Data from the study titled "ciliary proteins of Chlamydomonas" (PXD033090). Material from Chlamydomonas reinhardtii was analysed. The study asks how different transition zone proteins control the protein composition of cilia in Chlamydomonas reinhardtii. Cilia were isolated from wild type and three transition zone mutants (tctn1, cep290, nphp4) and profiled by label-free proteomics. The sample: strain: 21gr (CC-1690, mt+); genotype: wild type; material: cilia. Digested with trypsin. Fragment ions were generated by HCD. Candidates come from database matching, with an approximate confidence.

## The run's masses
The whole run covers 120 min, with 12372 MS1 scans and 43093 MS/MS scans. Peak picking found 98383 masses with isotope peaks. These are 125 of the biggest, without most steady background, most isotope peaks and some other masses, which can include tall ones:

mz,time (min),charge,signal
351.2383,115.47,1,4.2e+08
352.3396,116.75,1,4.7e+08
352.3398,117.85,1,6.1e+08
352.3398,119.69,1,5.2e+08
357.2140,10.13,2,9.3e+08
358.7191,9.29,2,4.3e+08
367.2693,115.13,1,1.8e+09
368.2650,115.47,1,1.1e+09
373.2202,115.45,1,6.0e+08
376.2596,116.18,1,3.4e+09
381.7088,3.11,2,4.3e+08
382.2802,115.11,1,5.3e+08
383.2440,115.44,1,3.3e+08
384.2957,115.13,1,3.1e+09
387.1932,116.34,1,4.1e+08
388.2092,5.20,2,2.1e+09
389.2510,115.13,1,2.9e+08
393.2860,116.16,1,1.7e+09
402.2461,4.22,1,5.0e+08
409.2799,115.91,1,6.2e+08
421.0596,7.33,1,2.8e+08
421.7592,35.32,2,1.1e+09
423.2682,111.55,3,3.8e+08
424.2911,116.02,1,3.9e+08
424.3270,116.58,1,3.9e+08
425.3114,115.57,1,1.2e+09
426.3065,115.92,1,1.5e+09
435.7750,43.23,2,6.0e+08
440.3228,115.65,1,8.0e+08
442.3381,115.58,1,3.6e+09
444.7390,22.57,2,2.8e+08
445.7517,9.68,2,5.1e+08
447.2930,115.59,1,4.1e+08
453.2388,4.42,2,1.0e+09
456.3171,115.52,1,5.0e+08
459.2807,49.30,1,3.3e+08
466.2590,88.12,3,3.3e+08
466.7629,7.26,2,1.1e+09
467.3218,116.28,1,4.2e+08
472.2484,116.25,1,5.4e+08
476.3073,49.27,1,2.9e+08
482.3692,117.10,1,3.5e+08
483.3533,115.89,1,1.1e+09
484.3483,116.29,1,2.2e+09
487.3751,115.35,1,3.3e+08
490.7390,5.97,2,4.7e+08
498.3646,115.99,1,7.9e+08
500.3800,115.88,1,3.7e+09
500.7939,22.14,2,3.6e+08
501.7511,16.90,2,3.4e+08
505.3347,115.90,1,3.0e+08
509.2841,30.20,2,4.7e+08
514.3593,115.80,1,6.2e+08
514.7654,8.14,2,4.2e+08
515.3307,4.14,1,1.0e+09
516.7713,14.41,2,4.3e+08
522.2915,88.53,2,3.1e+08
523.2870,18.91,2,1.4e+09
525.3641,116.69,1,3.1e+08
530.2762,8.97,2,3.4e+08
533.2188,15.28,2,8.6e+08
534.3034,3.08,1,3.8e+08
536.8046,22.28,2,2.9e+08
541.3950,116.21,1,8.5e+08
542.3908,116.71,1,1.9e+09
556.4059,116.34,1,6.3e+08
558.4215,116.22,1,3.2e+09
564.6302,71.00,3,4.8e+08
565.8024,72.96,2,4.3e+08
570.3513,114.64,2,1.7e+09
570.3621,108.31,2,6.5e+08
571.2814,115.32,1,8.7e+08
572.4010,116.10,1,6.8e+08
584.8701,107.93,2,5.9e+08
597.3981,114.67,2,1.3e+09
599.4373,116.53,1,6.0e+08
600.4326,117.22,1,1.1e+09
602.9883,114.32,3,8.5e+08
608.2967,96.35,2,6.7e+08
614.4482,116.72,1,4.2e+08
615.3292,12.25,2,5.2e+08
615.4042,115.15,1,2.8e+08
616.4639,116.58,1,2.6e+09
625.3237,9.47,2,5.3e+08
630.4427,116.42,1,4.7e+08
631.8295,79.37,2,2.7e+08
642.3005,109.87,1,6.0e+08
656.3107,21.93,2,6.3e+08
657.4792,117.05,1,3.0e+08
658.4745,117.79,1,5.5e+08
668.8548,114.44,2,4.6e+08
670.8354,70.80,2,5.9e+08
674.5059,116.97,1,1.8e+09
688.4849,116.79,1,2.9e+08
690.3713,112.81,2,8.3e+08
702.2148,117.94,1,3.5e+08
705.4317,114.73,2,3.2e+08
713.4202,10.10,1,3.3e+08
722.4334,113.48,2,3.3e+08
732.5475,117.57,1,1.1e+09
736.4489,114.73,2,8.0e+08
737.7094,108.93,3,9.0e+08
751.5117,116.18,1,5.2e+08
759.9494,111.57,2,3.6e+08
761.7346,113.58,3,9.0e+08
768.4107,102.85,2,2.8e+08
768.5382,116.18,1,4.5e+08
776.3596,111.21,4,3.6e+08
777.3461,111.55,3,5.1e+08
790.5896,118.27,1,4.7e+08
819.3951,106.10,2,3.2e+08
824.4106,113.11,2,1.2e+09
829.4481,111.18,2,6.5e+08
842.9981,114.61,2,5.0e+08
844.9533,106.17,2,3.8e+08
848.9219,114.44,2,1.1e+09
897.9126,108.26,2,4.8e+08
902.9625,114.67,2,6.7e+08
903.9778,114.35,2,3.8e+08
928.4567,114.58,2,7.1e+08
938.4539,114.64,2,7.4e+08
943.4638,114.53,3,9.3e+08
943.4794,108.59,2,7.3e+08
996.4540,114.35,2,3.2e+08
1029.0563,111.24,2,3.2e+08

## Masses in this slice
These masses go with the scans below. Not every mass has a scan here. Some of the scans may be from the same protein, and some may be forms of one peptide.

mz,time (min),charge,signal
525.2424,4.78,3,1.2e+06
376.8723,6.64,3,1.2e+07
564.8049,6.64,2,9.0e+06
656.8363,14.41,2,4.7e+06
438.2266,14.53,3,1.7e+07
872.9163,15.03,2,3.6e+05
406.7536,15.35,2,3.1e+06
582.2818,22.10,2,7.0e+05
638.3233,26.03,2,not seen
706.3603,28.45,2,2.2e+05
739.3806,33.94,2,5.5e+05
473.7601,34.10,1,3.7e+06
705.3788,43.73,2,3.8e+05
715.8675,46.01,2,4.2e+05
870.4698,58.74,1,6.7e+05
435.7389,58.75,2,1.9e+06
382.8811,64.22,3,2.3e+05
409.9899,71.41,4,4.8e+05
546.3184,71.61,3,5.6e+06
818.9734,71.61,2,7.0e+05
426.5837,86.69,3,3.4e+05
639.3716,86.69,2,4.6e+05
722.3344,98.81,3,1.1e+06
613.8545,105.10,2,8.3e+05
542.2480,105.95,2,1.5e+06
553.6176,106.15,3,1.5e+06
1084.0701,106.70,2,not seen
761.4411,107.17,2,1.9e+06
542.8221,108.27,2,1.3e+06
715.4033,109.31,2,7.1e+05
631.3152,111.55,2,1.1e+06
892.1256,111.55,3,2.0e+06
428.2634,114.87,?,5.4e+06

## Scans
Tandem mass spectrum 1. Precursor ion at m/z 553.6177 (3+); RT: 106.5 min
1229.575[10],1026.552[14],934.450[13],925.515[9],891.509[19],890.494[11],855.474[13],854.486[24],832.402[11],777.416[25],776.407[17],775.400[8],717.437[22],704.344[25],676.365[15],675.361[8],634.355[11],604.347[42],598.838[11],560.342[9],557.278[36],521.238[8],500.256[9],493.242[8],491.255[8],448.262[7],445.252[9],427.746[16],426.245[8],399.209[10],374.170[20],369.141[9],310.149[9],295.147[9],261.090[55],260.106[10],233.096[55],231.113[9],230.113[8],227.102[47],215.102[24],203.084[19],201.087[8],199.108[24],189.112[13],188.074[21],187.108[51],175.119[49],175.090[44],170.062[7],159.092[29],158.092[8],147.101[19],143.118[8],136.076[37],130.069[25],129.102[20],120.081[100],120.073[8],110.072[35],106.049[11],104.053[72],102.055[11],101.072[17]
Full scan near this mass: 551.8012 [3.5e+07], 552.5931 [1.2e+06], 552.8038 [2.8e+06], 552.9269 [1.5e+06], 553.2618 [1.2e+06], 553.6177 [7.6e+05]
Explained peaks: 175.12 y1 +R, 604.35 y6, 717.44 y7 +I, 854.49 y8 +H, 427.75 y8 2+, 925.52 y9 +A, 1026.55 y10 +T, 598.84 y12 2+ +GI, 634.36 y13 2+ +A, 261.09 b2 +ME, 158.09 y1-NH3, 233.10 a2, 260.11 int MAG, 310.15 int TAH, 102.06 imm E, 104.05 imm M, 110.07 imm H
Candidates:
1. MEMAGITAHIGTITGR	very high
Likely co-fragmented peptide: MAPEFFTQFGTSHR, 3+, precursor 552.59. Ions: 203.08 b2, 399.21 y3, 500.26 y4, 557.28 y5, 704.34 y6, 832.40 y7

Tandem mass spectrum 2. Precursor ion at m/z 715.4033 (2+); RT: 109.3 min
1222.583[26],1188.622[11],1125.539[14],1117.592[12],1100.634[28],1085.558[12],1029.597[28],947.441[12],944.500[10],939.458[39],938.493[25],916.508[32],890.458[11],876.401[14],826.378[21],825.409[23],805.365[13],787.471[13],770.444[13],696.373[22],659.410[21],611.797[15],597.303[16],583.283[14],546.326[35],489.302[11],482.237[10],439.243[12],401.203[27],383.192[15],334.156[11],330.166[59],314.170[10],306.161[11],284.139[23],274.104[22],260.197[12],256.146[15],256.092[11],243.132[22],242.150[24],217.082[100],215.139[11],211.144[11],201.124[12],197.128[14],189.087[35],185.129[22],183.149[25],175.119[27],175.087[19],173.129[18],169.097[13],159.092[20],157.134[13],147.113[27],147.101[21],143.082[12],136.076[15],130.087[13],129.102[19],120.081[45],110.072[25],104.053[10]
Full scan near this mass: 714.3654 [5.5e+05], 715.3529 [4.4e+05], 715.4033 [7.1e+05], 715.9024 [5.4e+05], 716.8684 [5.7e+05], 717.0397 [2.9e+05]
Explained peaks: 147.11 y1 +K, 260.20 y2 +L, 489.30 y4 +TQ, 546.33 y5 +G, 659.41 y6 +L, 787.47 y7 +Q, 916.51 y8 +E, 1029.60 y9 +L, 1100.63 y10 +A, 217.08 b2 +SE, 330.17 b3 +L, 401.20 b4 +A, 129.10 y1-H2O, 130.09 y1-NH3, 770.44 y7-NH3, 383.19 b4-H2O, 189.09 a2, 314.17 int ELA
Candidates:
1. SELALEQLGTQLK	very high

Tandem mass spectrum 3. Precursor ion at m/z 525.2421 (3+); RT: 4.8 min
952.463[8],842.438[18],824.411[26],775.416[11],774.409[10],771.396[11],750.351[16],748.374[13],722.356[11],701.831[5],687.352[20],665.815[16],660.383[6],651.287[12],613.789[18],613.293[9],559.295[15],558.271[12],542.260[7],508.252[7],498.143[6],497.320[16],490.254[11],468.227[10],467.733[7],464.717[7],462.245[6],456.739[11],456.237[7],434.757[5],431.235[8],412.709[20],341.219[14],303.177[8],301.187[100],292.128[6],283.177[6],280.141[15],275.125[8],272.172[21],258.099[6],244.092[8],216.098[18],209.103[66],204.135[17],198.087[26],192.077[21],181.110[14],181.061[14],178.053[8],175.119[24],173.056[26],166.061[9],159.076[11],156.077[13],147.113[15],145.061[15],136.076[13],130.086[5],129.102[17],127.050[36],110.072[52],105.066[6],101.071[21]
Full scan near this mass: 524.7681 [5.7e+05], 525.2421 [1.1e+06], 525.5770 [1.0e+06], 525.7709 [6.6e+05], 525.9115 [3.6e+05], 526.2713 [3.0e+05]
Explained peaks: 175.12 y1 +R, 303.18 y2 +Q, 431.24 y3 +Q, 559.30 y4 +Q, 687.35 y5 +Q, 824.41 y6 +H, 412.71 y6 2+, 952.46 y7 +Q, 558.27 y8 2+ +Y, 665.82 y10 2+ +SQ, 173.06 b2 +GD, 244.09 b3 +A, 468.23 y7-NH3 2+, 613.79 y9-NH3 2+, 145.06 a2, 216.10 a3, 101.07 imm Q, 110.07 imm H, 136.08 imm Y
Candidates:
1. GDASQYQHQQQQR	very high

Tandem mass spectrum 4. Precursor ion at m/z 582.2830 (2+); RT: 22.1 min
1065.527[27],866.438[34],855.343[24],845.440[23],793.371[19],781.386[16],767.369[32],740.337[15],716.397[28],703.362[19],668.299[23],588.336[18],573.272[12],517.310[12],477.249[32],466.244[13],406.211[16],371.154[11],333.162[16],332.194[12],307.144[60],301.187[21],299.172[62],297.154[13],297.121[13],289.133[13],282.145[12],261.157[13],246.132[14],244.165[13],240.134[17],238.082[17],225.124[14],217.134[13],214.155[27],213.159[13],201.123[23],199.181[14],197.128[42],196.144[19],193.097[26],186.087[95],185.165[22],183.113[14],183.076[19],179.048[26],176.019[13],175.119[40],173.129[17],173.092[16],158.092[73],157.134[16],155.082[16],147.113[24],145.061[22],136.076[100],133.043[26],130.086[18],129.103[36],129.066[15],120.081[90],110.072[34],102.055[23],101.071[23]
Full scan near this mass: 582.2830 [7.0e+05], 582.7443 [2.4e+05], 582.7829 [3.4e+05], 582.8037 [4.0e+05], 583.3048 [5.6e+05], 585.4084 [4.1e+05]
Explained peaks: 147.11 y1 +K, 307.14 y2 +C(cam), 406.21 y3 +V, 477.25 y4 +A, 793.37 y7 +GC(cam)V, 129.10 y1-H2O, 130.09 y1-NH3, 289.13 y2-H2O, 225.12 b2-NH3, 740.34 b7-H2O, 101.07 a1, 214.16 a2, 573.27 parent-H2O 2+, 102.06 imm E, 133.04 imm C(cam)
Candidates:
1. QLEGC(cam)VAVC(cam)K	very high

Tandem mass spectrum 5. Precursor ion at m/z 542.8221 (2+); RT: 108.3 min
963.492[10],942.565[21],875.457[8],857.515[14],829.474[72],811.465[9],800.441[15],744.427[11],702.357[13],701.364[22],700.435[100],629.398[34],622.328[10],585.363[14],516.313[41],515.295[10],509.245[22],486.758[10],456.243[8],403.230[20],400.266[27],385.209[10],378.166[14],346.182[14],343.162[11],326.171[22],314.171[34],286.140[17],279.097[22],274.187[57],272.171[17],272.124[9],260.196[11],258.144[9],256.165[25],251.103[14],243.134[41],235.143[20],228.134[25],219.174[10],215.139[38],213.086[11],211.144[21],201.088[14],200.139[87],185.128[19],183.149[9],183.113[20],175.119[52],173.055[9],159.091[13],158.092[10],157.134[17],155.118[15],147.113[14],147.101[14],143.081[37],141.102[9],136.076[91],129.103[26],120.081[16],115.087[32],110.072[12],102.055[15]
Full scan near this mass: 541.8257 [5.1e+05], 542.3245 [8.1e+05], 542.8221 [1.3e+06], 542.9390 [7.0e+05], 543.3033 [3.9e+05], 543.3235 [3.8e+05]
Explained peaks: 175.12 y1 +R, 274.19 y2 +V, 403.23 y3 +E, 516.31 y4 +I, 629.40 y5 +L, 700.44 y6 +A, 829.47 y7 +E, 942.57 y8 +L, 143.08 b2 +AA, 256.17 b3 +L, 385.21 b4 +E, 456.24 b5 +A, 158.09 y1-NH3, 115.09 a2, 314.17 int ALE, 102.06 imm E
Candidates:
1. AALEALIEVR	very high
Likely co-fragmented peptide: DGLVYDYVWDKPR, 3+, precursor 542.60. Ions: 173.06 b2, 272.17 y2, 286.14 b3, 400.27 y3, 515.30 y4, 800.44 y6

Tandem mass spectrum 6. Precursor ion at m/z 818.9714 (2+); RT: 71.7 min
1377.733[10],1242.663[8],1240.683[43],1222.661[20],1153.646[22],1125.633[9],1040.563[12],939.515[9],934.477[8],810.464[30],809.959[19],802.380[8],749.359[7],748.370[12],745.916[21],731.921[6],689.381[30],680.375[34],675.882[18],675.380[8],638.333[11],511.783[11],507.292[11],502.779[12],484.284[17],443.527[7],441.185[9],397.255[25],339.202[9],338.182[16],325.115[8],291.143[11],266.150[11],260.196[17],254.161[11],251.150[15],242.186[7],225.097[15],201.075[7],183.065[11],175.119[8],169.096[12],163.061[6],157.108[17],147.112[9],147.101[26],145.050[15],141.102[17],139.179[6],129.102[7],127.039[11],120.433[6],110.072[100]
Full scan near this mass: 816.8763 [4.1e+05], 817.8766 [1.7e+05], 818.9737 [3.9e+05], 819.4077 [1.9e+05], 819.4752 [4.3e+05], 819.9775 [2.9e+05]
Explained peaks: 147.11 y1 +K, 260.20 y2 +L, 397.26 y3 +H, 484.28 y4 +S, 254.16 b2 +RP, 939.52 b9, 1040.56 b10 +T, 1153.65 b11 +I, 1240.68 b12 +S, 1377.73 b13 +H, 689.38 b13 2+, 745.92 b14 2+ +L, 129.10 y1-H2O, 242.19 y2-H2O, 731.92 y14-H2O 2+, 511.78 b10-H2O 2+, 1222.66 b12-H2O, 680.38 b13-H2O 2+, 809.96 parent-H2O 2+, 810.46 parent-NH3 2+, 225.10 int SH, 251.15 int HL, 338.18 int ISH, 110.07 imm H
Candidates:
1. RPELALTGTTISHLK	very high

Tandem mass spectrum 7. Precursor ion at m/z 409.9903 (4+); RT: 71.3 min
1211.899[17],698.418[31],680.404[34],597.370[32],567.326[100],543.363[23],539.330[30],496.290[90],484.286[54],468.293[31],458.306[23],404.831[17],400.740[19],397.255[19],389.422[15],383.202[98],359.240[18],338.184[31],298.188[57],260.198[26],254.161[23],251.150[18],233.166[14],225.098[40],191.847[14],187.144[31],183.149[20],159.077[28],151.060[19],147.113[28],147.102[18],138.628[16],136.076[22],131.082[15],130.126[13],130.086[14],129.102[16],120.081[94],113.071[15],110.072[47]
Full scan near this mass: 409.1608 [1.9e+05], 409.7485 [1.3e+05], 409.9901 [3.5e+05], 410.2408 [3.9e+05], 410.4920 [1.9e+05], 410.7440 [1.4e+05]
Same neutral mass as scan 6, in a different charge state and at about the same time. The peaks in common include that scan's b2, y1, y2, y3 and y4.
Explained peaks: 147.11 y1 +K, 260.20 y2 +L, 397.26 y3 +H, 484.29 y4 +S, 597.37 y5 +I, 698.42 y6 +T, 254.16 b2 +RP, 383.20 b3 +E, 496.29 b4 +L, 567.33 b5 +A, 680.40 b6 +L, 129.10 y1-H2O, 130.09 y1-NH3, 468.29 a4, 539.33 a5, 131.08 int TG-CO, 159.08 int TG, 225.10 int SH, 251.15 int HL, 338.18 int ISH, 110.07 imm H
Candidates:
1. RPELALTGTTISHLK	very high

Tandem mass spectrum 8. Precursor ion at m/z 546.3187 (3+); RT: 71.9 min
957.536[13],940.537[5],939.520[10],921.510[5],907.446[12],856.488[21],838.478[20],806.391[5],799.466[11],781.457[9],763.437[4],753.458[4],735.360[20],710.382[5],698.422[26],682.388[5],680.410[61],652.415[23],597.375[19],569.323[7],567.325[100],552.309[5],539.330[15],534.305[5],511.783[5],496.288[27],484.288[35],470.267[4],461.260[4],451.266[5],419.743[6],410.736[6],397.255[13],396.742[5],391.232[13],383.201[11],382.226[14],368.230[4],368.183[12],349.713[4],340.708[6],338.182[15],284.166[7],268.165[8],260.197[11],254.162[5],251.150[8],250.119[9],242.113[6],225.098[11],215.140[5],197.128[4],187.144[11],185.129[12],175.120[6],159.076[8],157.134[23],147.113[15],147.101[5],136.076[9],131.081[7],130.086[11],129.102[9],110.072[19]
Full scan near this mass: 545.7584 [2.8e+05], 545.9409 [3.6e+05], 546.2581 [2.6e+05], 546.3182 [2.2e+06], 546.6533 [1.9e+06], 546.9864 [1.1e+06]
The same neutral mass as scan 7, in a different charge state. Shared peaks include scan 7's b5, b6, y1, y2, y3, y4, y5 and y6.
Explained peaks: 147.11 y1 +K, 260.20 y2 +L, 397.26 y3 +H, 484.29 y4 +S, 597.38 y5 +I, 698.42 y6 +T, 349.71 y6 2+, 799.47 y7 +T, 856.49 y8 +G, 957.54 y9 +T, 254.16 b2 +RP, 383.20 b3 +E, 496.29 b4 +L, 567.33 b5 +A, 284.17 b5 2+, 680.41 b6 +L, 340.71 b6 2+, 781.46 b7 +T, 391.23 b7 2+, 838.48 b8 +G, 419.74 b8 2+, 939.52 b9 +T, 470.27 b9 2+, 129.10 y1-H2O, 130.09 y1-NH3, 382.23 b7-H2O 2+, 410.74 b8-H2O 2+, 921.51 b9-H2O, 461.26 b9-H2O 2+, 511.78 b10-H2O 2+, 539.33 a5, 652.42 a6, 753.46 a7, 131.08 int TG-CO, 157.13 int LA-CO, 159.08 int TG, 185.13 int LA, 187.14 int LT-CO, 197.13 int LT-H2O, 215.14 int LT, 225.10 int SH, 251.15 int HL, 338.18 int ISH, 451.27 int ISHL, 110.07 imm H
Candidates:
1. RPELALTGTTISHLK	very high

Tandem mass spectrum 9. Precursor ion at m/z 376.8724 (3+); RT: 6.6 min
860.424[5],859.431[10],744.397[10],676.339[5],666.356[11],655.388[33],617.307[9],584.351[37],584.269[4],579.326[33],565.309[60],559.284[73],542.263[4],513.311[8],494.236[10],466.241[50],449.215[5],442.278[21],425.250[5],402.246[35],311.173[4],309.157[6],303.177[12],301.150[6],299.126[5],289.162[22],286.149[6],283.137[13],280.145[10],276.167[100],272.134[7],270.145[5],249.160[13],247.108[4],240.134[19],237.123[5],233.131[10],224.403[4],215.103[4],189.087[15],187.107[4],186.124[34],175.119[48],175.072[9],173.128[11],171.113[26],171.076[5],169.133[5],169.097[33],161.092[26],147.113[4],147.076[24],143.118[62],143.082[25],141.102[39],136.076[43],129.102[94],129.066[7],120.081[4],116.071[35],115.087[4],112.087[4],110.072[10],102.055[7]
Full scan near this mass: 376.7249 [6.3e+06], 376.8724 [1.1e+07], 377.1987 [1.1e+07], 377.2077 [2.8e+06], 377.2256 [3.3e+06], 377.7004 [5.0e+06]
Explained peaks: 175.12 y1 +R, 276.17 y2 +T, 559.28 y5 +PAD, 280.15 y5 2+, 744.40 y7 +GK, 859.43 y8 +D, 171.11 b2 +VA, 143.12 a2, 301.15 int DGK, 112.09 imm R-NH3
Candidates:
1. VAVDGKPADTR	very high

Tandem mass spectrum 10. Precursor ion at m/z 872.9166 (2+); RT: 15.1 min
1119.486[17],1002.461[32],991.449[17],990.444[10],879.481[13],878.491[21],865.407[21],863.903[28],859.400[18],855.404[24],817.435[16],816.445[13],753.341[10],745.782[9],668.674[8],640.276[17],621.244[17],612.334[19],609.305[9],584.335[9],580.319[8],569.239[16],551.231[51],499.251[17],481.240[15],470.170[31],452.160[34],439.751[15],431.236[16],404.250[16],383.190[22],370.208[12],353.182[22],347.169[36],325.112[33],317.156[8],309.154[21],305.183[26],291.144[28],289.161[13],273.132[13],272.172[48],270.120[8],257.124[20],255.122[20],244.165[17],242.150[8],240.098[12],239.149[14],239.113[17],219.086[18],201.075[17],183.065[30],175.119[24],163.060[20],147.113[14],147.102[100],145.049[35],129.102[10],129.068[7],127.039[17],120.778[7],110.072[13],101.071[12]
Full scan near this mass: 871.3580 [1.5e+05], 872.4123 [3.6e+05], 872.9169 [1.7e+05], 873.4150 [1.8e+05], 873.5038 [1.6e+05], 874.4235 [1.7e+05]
Explained peaks: 175.12 y1 +R, 289.16 y3 +GG, 431.24 y5 +AA, 859.40 y9, 990.44 y10 +M, 257.12 b2 +QQ, 370.21 b3 +L, 239.11 b2-H2O, 240.10 b2-NH3, 353.18 b3-NH3, 481.24 b4-NH3, 101.07 a1, 863.90 parent-NH3 2+, 991.45 y10 13C
Candidates:
1. QQLQQQMQQGDAAGGR at M+1	high

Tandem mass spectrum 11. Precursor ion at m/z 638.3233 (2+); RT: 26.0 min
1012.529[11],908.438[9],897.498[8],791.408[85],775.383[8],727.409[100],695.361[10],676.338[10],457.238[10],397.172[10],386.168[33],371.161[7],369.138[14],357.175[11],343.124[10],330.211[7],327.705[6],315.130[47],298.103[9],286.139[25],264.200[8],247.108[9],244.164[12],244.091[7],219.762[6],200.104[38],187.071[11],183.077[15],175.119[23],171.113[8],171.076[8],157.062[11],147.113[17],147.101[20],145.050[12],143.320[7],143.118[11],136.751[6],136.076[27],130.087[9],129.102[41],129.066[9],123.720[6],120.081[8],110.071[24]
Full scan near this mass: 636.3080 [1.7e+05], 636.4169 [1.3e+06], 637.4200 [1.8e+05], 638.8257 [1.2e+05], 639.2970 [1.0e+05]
Explained peaks: 175.12 y1 +R, 791.41 y7, 200.10 b2 +AQ, 315.13 b3 +D, 386.17 b4 +A, 727.41 y7-CH4SO, 183.08 b2-NH3, 298.10 b3-NH3, 369.14 b4-NH3, 286.14 int DAV
Candidates:
1. AQDAVPIGTM(ox)TR	very high

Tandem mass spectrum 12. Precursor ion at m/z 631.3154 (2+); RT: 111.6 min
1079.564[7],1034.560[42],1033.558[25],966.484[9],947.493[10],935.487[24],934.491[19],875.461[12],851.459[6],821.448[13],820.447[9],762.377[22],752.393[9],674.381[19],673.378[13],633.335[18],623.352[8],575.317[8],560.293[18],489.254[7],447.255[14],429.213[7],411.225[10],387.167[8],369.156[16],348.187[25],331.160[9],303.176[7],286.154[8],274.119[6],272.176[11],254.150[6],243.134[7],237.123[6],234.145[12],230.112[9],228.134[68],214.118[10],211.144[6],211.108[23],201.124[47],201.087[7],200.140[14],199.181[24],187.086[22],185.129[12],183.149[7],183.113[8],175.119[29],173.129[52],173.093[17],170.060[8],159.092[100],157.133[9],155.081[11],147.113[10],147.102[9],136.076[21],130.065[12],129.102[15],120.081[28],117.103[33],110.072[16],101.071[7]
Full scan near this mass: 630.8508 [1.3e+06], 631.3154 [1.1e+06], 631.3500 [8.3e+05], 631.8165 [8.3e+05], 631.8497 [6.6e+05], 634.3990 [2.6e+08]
Explained peaks: 147.11 y1 +K, 234.15 y2 +S, 348.19 y3 +N, 447.26 y4 +V, 633.34 y5 +W, 762.38 y6 +E, 875.46 y7 +L, 201.09 b2 +EA, 387.17 b3 +W, 129.10 y1-H2O, 331.16 y3-NH3, 369.16 b3-H2O, 173.09 a2, 429.21 int WLE, 159.09 imm W
Candidates:
1. EAWLEWVNSK	very high

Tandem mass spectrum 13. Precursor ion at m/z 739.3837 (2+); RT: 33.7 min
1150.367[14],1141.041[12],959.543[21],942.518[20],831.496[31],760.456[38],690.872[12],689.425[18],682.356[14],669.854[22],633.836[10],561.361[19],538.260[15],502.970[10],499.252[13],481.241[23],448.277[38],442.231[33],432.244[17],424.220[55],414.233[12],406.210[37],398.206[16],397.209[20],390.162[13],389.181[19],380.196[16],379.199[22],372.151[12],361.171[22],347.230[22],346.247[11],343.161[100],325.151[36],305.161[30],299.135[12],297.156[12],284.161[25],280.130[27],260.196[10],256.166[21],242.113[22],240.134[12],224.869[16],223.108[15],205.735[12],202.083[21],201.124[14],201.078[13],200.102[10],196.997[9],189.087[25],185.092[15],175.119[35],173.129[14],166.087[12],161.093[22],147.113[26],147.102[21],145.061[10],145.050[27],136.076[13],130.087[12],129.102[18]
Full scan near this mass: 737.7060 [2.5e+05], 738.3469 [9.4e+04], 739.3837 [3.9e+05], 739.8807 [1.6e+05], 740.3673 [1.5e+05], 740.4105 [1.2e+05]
Explained peaks: 147.11 y1 +K, 260.20 y2 +L, 347.23 y3 +S, 448.28 y4 +T, 561.36 y5 +I, 689.43 y6 +Q, 760.46 y7 +A, 831.50 y8 +A, 189.09 b2 +TS, 390.16 b4 +NS, 129.10 y1-H2O, 130.09 y1-NH3, 942.52 y9-NH3, 372.15 b4-H2O, 161.09 a2, 414.23 int AQIT
Candidates:
1. TSNSEQAAQITSLK	high

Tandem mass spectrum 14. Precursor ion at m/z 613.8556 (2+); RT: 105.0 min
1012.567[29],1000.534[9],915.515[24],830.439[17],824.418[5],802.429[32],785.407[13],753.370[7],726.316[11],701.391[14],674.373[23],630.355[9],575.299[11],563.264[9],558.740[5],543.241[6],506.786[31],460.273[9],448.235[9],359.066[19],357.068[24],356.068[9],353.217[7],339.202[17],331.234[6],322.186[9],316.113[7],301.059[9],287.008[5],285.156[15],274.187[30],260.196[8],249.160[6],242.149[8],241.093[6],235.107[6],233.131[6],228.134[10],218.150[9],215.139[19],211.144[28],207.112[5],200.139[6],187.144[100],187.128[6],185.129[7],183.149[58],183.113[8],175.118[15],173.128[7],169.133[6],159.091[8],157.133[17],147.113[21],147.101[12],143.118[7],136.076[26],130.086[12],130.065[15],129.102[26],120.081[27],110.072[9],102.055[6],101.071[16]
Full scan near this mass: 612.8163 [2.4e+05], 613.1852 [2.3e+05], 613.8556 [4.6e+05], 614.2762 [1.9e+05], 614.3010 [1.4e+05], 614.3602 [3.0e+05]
Explained peaks: 147.11 y1 +K, 260.20 y2 +L, 331.23 y3 +A, 460.27 y4 +E, 575.30 y5 +D, 674.37 y6 +V, 802.43 y7 +Q, 915.52 y8 +L, 1012.57 y9 +P, 506.79 y9 2+, 215.14 b2 +TL, 129.10 y1-H2O, 130.09 y1-NH3, 785.41 y7-NH3, 187.14 a2, 316.11 int DEA, 339.20 int PLQ, 101.07 imm Q, 102.06 imm E
Candidates:
1. TLPLQVDEALK	very high
Likely co-fragmented peptide: LNGLEAALGDVR, 2+, precursor 614.34. Ions: 175.12 y1, 228.13 b2, 274.19 y2, 285.16 b3, 630.36 y6, 701.39 y7, 830.44 y8, 1000.53 y10

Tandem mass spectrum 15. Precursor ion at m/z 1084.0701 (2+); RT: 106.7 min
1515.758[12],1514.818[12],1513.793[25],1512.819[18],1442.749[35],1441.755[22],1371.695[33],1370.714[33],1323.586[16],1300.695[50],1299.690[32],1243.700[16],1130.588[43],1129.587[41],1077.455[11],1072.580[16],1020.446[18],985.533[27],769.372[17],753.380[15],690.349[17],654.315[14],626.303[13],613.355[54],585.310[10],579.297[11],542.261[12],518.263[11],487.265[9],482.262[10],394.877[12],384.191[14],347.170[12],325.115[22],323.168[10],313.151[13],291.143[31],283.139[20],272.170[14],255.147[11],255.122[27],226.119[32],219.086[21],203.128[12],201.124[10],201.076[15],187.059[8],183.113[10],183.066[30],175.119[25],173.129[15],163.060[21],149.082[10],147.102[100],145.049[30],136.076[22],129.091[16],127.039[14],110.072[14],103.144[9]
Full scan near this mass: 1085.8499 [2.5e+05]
Explained peaks: 175.12 y1 +R, 518.26 y6, 690.35 y8 +TA, 985.53 y11 +PVV, 1072.58 y12 +S, 1129.59 y13 +G, 1299.69 y15 +GL, 1370.71 y16 +A, 1441.76 y17 +A, 1512.82 y18 +A, 654.32 b8, 283.14 int GPQ, 313.15 int PQS, 1130.59 y13 13C, 1300.70 y15 13C, 1442.75 y17 13C
Candidates:
1. GGVGPQSAAAAGLGSPVVTAAASGGR at M+1	high

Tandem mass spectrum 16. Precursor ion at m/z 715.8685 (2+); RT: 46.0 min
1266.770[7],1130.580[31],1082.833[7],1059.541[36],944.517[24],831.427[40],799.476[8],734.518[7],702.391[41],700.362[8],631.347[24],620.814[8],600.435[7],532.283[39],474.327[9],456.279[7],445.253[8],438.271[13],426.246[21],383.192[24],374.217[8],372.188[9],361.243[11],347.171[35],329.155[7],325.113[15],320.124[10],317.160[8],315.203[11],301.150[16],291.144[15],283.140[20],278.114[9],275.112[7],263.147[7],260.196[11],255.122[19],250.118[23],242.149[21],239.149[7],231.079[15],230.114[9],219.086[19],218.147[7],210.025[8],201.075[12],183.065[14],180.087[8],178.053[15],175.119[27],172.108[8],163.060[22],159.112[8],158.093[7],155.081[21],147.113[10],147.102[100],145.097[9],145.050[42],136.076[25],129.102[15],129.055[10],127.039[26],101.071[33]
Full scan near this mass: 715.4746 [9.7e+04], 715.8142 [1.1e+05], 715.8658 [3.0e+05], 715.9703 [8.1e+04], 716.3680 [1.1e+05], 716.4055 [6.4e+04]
Explained peaks: 175.12 y1 +R, 374.22 y4 +GAA, 445.25 y5 +A, 532.28 y6 +S, 631.35 y7 +V, 702.39 y8 +A, 831.43 y9 +E, 944.52 y10 +L, 1059.54 y11 +D, 1130.58 y12 +A, 301.15 b3 +ATQ, 372.19 b4 +A, 158.09 y1-NH3, 620.81 y13-H2O 2+, 155.08 b2-H2O, 283.14 b3-H2O, 145.10 a2, 101.07 imm Q
Candidates:
1. ATQADLEAVSAGAAR	very high

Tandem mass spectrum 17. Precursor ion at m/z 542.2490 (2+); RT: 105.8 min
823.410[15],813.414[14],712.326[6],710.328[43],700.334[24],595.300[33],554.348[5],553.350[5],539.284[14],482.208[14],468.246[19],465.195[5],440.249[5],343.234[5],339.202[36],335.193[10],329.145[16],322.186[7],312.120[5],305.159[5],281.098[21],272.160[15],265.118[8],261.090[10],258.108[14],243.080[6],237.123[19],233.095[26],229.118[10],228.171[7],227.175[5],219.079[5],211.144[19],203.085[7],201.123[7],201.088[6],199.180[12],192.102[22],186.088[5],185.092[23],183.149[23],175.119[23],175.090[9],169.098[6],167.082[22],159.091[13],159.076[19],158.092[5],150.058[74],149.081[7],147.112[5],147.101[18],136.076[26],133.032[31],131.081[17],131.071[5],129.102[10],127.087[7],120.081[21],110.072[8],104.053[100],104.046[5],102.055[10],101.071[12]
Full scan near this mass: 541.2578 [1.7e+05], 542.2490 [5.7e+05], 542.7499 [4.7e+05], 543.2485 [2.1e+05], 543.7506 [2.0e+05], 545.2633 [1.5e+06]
Explained peaks: 175.12 y1 +R, 322.19 y2 +F, 595.30 y4 +LC(cam), 710.33 y5 +D, 823.41 y6 +I, 261.09 b2 +EM, 158.09 y1-NH3, 305.16 y2-NH3, 465.20 y3-NH3, 243.08 b2-H2O, 102.06 a1, 233.10 a2, 104.05 imm M, 120.08 imm F
Candidates:
1. EMIDLC(cam)FR	high
Likely co-fragmented peptide: SALISMFTSK, 2+, precursor 542.79. Ions: 147.11 y1, 159.08 b2, 272.16 b3, 335.19 y3, 700.33 y6, 813.41 y7

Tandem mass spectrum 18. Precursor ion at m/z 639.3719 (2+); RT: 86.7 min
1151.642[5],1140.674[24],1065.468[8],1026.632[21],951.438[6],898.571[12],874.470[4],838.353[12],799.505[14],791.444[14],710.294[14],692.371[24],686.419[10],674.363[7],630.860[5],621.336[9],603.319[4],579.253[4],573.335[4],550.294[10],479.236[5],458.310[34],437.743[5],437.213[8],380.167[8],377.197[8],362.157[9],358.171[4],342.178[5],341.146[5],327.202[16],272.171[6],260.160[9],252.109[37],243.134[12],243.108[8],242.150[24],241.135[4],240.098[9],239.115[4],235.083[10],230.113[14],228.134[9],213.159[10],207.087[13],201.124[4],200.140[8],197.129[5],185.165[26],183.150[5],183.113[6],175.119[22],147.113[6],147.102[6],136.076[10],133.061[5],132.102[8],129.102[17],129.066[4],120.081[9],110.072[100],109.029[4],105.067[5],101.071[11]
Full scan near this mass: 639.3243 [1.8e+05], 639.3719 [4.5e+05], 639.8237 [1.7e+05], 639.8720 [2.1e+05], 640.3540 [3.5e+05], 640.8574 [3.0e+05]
Explained peaks: 175.12 y1 +R, 458.31 y4 +GII, 573.34 y5 +D, 686.42 y6 +L, 799.51 y7 +L, 898.57 y8 +V, 1026.63 y9 +Q, 1140.67 y10 +N, 252.11 b2 +HN, 380.17 b3 +Q, 479.24 b4 +V, 235.08 b2-NH3, 362.16 b3-H2O, 630.86 parent-NH3 2+, 200.14 int QV-CO, 228.13 int QV, 243.11 int NQ, 342.18 int NQV, 101.07 imm Q, 110.07 imm H
Candidates:
1. HNQVLLDGIIR	very high
Likely co-fragmented peptide: VLNLQMSDMAR, 2+, precursor 639.32. Ions: 213.16 b2, 327.20 b3, 377.20 y3, 579.25 y5, 710.29 y6, 838.35 y7, 951.44 y8

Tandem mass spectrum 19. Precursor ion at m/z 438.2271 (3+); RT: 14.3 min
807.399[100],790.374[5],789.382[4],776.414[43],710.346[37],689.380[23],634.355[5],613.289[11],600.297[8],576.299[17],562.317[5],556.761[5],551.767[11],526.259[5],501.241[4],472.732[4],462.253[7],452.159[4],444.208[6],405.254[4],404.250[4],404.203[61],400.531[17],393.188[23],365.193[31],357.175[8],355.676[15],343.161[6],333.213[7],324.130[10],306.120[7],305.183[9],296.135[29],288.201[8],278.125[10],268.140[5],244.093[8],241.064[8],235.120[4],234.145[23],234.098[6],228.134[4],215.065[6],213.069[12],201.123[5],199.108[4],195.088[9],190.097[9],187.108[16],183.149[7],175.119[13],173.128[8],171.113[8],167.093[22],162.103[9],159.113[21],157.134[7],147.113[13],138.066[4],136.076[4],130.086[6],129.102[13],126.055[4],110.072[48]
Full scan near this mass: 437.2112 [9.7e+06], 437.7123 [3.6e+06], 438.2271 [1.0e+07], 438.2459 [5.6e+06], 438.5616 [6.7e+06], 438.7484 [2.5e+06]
Explained peaks: 175.12 y1 +R, 526.26 y4 +STY, 613.29 y5 +S, 710.35 y6 +P, 355.68 y6 2+, 807.40 y7 +P, 404.20 y7 2+, 472.73 y8 2+ +H, 501.24 y9 2+ +G, 551.77 y10 2+ +T, 600.30 y11 2+ +P, 400.53 y11 3+, 789.38 y7-H2O, 790.37 y7-NH3, 183.15 a2, 278.13 int TGH-H2O, 296.14 int TGH, 393.19 int PTGH, 110.07 imm H, 136.08 imm Y
Candidates:
1. LPTGHPPSSTYR	very high

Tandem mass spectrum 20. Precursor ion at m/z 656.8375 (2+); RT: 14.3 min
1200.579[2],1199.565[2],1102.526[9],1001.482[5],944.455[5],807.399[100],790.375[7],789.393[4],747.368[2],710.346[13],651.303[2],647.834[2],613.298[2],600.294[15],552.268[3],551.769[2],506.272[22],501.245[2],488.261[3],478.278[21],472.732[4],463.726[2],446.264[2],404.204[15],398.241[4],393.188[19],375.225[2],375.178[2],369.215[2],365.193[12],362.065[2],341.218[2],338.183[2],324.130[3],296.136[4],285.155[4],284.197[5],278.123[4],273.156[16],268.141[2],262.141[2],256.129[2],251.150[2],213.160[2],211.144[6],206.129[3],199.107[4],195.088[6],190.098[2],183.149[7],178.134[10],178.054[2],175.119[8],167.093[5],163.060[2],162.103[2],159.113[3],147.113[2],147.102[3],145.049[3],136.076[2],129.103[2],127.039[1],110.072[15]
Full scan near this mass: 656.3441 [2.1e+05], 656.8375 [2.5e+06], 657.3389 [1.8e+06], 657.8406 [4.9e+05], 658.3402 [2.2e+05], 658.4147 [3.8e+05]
The same neutral mass as scan 19, at another charge and at about the same time. Recurring here: scan 19's y5, y6, y7, y7 2+, y8 2+, y9 2+, y10 2+ and y11 2+.
Explained peaks: 175.12 y1 +R, 338.18 y2 +Y, 613.30 y5 +SST, 710.35 y6 +P, 807.40 y7 +P, 404.20 y7 2+, 944.46 y8 +H, 472.73 y8 2+, 1001.48 y9 +G, 501.25 y9 2+, 1102.53 y10 +T, 551.77 y10 2+, 600.29 y11 2+ +P, 211.14 b2 +LP, 369.22 b4 +TG, 506.27 b5 +H, 789.39 y7-H2O, 790.38 y7-NH3, 463.73 y8-H2O 2+, 488.26 b5-H2O, 183.15 a2, 284.20 a3, 341.22 a4, 478.28 a5, 647.83 parent-H2O 2+, 167.09 int GH-CO, 195.09 int GH, 199.11 int PT, 256.13 int PTG, 278.12 int TGH-H2O, 296.14 int TGH, 393.19 int PTGH, 110.07 imm H, 136.08 imm Y, 552.27 y10 2+ 13C
Candidates:
1. LPTGHPPSSTYR	very high

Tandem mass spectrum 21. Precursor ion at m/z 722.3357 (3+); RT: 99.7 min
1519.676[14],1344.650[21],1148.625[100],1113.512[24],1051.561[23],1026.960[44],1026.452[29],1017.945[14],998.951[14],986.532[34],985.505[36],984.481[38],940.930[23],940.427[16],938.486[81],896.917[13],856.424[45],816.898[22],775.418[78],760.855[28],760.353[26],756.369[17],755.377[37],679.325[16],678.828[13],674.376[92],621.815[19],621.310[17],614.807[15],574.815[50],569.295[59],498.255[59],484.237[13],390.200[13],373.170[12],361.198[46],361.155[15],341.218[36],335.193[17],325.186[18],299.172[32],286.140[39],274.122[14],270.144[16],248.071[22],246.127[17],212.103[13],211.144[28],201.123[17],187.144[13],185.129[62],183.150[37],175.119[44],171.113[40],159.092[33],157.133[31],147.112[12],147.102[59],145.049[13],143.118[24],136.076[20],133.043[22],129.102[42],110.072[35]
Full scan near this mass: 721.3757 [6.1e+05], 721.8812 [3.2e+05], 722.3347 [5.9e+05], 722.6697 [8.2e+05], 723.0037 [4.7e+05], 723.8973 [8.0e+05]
Explained peaks: 175.12 y1 +R, 361.20 y2 +W, 498.26 y3 +H, 569.30 y4 +A, 755.38 y5 +W, 856.42 y6 +T, 984.48 y7 +Q, 1113.51 y8 +E, 621.31 y9 2+ +K, 678.83 y10 2+ +D, 760.35 y11 2+ +Y, 816.90 y12 2+ +L, 896.92 y13 2+ +C(cam), 940.43 y14 2+ +S, 1026.45 y16 2+ +GD, 171.11 b2 +LG, 286.14 b3 +D, 373.17 b4 +S, 484.24 y7-NH3 2+, 1017.95 y16-NH3 2+, 143.12 a2, 361.16 int SC(cam)L, 110.07 imm H, 133.04 imm C(cam), 136.08 imm Y, 159.09 imm W, 621.82 y9 2+ 13C, 679.33 y10 2+ 13C, 760.86 y11 2+ 13C, 940.93 y14 2+ 13C, 1026.96 y16 2+ 13C
Candidates:
1. LGDSC(cam)LYDKEQTWAHWR	very high

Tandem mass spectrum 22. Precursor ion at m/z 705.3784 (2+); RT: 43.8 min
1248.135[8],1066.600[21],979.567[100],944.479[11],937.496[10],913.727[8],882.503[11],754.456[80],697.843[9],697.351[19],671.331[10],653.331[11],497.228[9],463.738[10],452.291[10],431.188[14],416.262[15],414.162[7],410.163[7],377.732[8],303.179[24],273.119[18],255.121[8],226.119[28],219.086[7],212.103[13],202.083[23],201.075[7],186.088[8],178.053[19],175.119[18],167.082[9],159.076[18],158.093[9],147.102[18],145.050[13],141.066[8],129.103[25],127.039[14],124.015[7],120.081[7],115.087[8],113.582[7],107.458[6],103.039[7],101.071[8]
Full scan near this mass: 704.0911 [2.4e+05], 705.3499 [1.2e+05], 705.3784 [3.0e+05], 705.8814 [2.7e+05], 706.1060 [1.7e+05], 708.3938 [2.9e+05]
Explained peaks: 175.12 y1 +R, 303.18 y3 +GA, 416.26 y4 +L, 754.46 y7 +PQL, 377.73 y7 2+, 979.57 y9 +PQ, 1066.60 y10 +S, 159.08 b2 +AS, 431.19 b5 +ANS, 158.09 y1-NH3, 141.07 b2-H2O, 212.10 b3-H2O, 414.16 b5-NH3, 186.09 int AN, 202.08 int NS, 226.12 int PQ, 273.12 int SAN, 101.07 imm Q
Candidates:
1. ASANSPQPQLLGAR	very high

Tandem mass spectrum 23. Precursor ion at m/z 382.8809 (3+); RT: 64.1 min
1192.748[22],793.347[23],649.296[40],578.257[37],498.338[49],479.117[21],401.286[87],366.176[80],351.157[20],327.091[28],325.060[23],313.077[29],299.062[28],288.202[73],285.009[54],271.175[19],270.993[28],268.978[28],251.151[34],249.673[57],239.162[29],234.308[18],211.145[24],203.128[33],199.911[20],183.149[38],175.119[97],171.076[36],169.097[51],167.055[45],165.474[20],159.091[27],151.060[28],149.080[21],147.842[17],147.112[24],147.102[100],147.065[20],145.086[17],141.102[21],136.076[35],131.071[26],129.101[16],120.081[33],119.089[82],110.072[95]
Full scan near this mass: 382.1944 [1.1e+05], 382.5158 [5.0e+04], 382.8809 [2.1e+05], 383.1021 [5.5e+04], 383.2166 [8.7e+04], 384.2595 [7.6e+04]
Explained peaks: 175.12 y1 +R, 288.20 y2 +L, 401.29 y3 +L, 498.34 y4 +P, 249.67 y4 2+, 366.18 b3 +DLH, 578.26 b5 +PD, 649.30 b6 +A, 271.18 y2-NH3, 110.07 imm H
Candidates:
1. DLHPDAPLLR	very high

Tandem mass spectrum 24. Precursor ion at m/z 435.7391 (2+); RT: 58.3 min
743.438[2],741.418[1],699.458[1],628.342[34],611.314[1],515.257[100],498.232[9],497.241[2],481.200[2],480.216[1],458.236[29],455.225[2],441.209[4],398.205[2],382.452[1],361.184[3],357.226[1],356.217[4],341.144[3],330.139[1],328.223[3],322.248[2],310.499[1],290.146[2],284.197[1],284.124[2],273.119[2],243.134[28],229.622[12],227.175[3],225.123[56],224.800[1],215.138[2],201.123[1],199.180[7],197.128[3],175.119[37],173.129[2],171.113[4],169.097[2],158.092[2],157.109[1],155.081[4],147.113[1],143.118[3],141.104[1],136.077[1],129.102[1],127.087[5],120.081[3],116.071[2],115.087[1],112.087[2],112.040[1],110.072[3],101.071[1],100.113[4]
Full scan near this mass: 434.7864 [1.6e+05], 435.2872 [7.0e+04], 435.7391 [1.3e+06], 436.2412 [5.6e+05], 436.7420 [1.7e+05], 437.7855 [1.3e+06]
Explained peaks: 175.12 y1 +R, 290.15 y2 +D, 361.18 y3 +A, 458.24 y4 +P, 229.62 y4 2+, 515.26 y5 +G, 628.34 y6 +L, 243.13 b2 +(ac)-SI, 356.22 b3 +L, 157.11 y1-H2O, 158.09 y1-NH3, 273.12 y2-NH3, 441.21 y4-NH3, 498.23 y5-NH3, 611.31 y6-NH3, 225.12 b2-H2O, 215.14 a2, 328.22 a3, 127.09 int GP-CO, 141.10 int PA-CO, 143.12 int LG-CO, 155.08 int GP, 169.10 int PA, 171.11 int LG, 199.18 int IL-CO, 227.18 int IL, 284.12 int PAD, 284.20 int ILG, 341.14 int GPAD, 112.09 imm R-NH3
Candidates:
1. (ac)-SILGPADR	very high

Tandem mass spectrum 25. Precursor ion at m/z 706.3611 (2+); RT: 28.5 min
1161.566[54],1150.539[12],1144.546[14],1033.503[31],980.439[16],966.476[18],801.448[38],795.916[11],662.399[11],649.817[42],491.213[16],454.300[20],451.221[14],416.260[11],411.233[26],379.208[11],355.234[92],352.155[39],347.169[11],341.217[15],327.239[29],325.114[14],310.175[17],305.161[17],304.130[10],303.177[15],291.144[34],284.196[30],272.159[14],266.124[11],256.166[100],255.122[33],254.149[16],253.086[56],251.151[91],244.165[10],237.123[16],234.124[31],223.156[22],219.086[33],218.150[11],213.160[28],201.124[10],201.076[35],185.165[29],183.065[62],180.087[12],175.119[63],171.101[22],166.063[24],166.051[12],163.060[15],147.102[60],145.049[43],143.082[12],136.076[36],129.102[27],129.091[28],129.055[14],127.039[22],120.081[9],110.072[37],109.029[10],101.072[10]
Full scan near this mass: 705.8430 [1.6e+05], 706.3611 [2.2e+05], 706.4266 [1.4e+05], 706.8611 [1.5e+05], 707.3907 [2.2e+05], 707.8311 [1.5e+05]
Explained peaks: 175.12 y1 +R, 416.26 y4 +AGL, 1033.50 y9, 1161.57 y10 +Q, 649.82 y11 2+ +H, 251.15 b2 +LH, 379.21 b3 +Q, 1144.55 y10-NH3, 223.16 a2, 355.23 int LAGL, 101.07 imm Q, 110.07 imm H
Candidates:
1. LHQDC(cam)TQLAGLR	high

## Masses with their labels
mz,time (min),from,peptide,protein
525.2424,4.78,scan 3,GDASQYQHQQQQR,Uncharacterized protein (A0A2K3D9U8)
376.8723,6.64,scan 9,VAVDGKPADTR,Uncharacterized protein (A8IXN7)
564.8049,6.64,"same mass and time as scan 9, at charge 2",VAVDGKPADTR,Uncharacterized protein (A8IXN7)
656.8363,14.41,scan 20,LPTGHPPSSTYR,Uncharacterized protein (A8IXN7)
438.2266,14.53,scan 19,LPTGHPPSSTYR,Uncharacterized protein (A8IXN7)
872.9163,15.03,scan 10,QQLQQQMQQGDAAGGR at M+1,Uncharacterized protein (A0A2K3D9U8)
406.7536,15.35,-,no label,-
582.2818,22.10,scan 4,QLEGC(cam)VAVC(cam)K,Uncharacterized protein (A0A2K3D9U8)
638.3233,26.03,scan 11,AQDAVPIGTM(ox)TR,Uncharacterized protein (A8IXN7)
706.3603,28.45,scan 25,LHQDC(cam)TQLAGLR,Uncharacterized protein (A0A2K3D9U8)
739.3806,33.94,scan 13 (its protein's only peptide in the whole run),TSNSEQAAQITSLK,Uncharacterized protein (A0A2K3D1Z4) (rests on one peptide)
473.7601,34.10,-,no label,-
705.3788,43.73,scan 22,ASANSPQPQLLGAR,Uncharacterized protein (A0A2K3D9U8)
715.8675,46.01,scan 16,ATQADLEAVSAGAAR,Uncharacterized protein (A0A2K3D9U8)
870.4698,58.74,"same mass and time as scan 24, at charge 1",(ac)-SILGPADR,Uncharacterized protein (A8IXN7)
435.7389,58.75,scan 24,(ac)-SILGPADR,Uncharacterized protein (A8IXN7)
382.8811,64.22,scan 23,DLHPDAPLLR,Uncharacterized protein (A0A2K3D9U8)
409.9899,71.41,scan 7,RPELALTGTTISHLK,Uncharacterized protein (A8IXN7)
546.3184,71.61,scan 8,RPELALTGTTISHLK,Uncharacterized protein (A8IXN7)
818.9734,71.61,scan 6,RPELALTGTTISHLK,Uncharacterized protein (A8IXN7)
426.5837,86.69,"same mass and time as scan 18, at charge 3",HNQVLLDGIIR,Uncharacterized protein (A0A2K3D9U8)
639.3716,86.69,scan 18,HNQVLLDGIIR,Uncharacterized protein (A0A2K3D9U8)
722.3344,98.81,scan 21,LGDSC(cam)LYDKEQTWAHWR,Uncharacterized protein (A8IXN7)
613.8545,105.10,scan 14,TLPLQVDEALK,Uncharacterized protein (A0A2K3D9U8)
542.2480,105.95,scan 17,EMIDLC(cam)FR,Uncharacterized protein (A0A2K3D9U8)
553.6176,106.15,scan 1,MEMAGITAHIGTITGR,Uncharacterized protein (A8IXN7)
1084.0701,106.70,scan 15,GGVGPQSAAAAGLGSPVVTAAASGGR at M+1,Uncharacterized protein (A0A2K3D9U8)
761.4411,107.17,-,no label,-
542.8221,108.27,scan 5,AALEALIEVR,Uncharacterized protein (A0A2K3D9U8)
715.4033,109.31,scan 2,SELALEQLGTQLK,Uncharacterized protein (A0A2K3D9U8)
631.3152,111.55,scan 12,EAWLEWVNSK,Uncharacterized protein (A0A2K3D9U8)
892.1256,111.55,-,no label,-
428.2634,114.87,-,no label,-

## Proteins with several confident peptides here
- Scans 1, 6, 7, 8, 9, 11, 19, 20, 21 and 24: 7 peptides of Uncharacterized protein (CHLRE_03g200950v5, A8IXN7). These scans cover residues 2-24, 48-63, 74-97 and 105-132 of its 139 residues.
- Scans 2, 3, 4, 5, 10, 12, 14, 15, 16, 17, 18, 22, 23 and 25: 14 peptides of Uncharacterized protein (CHLRE_10g430700v5, A0A2K3D9U8). These scans cover residues 530-540, 902-915, 921-928, 1140-1149, 1418-1428, 2193-2202, 2217-2228, 2421-2430, 2516-2543, 2584-2593, 2612-2627, 2950-2975 and 3033-3045 of its 3085 residues.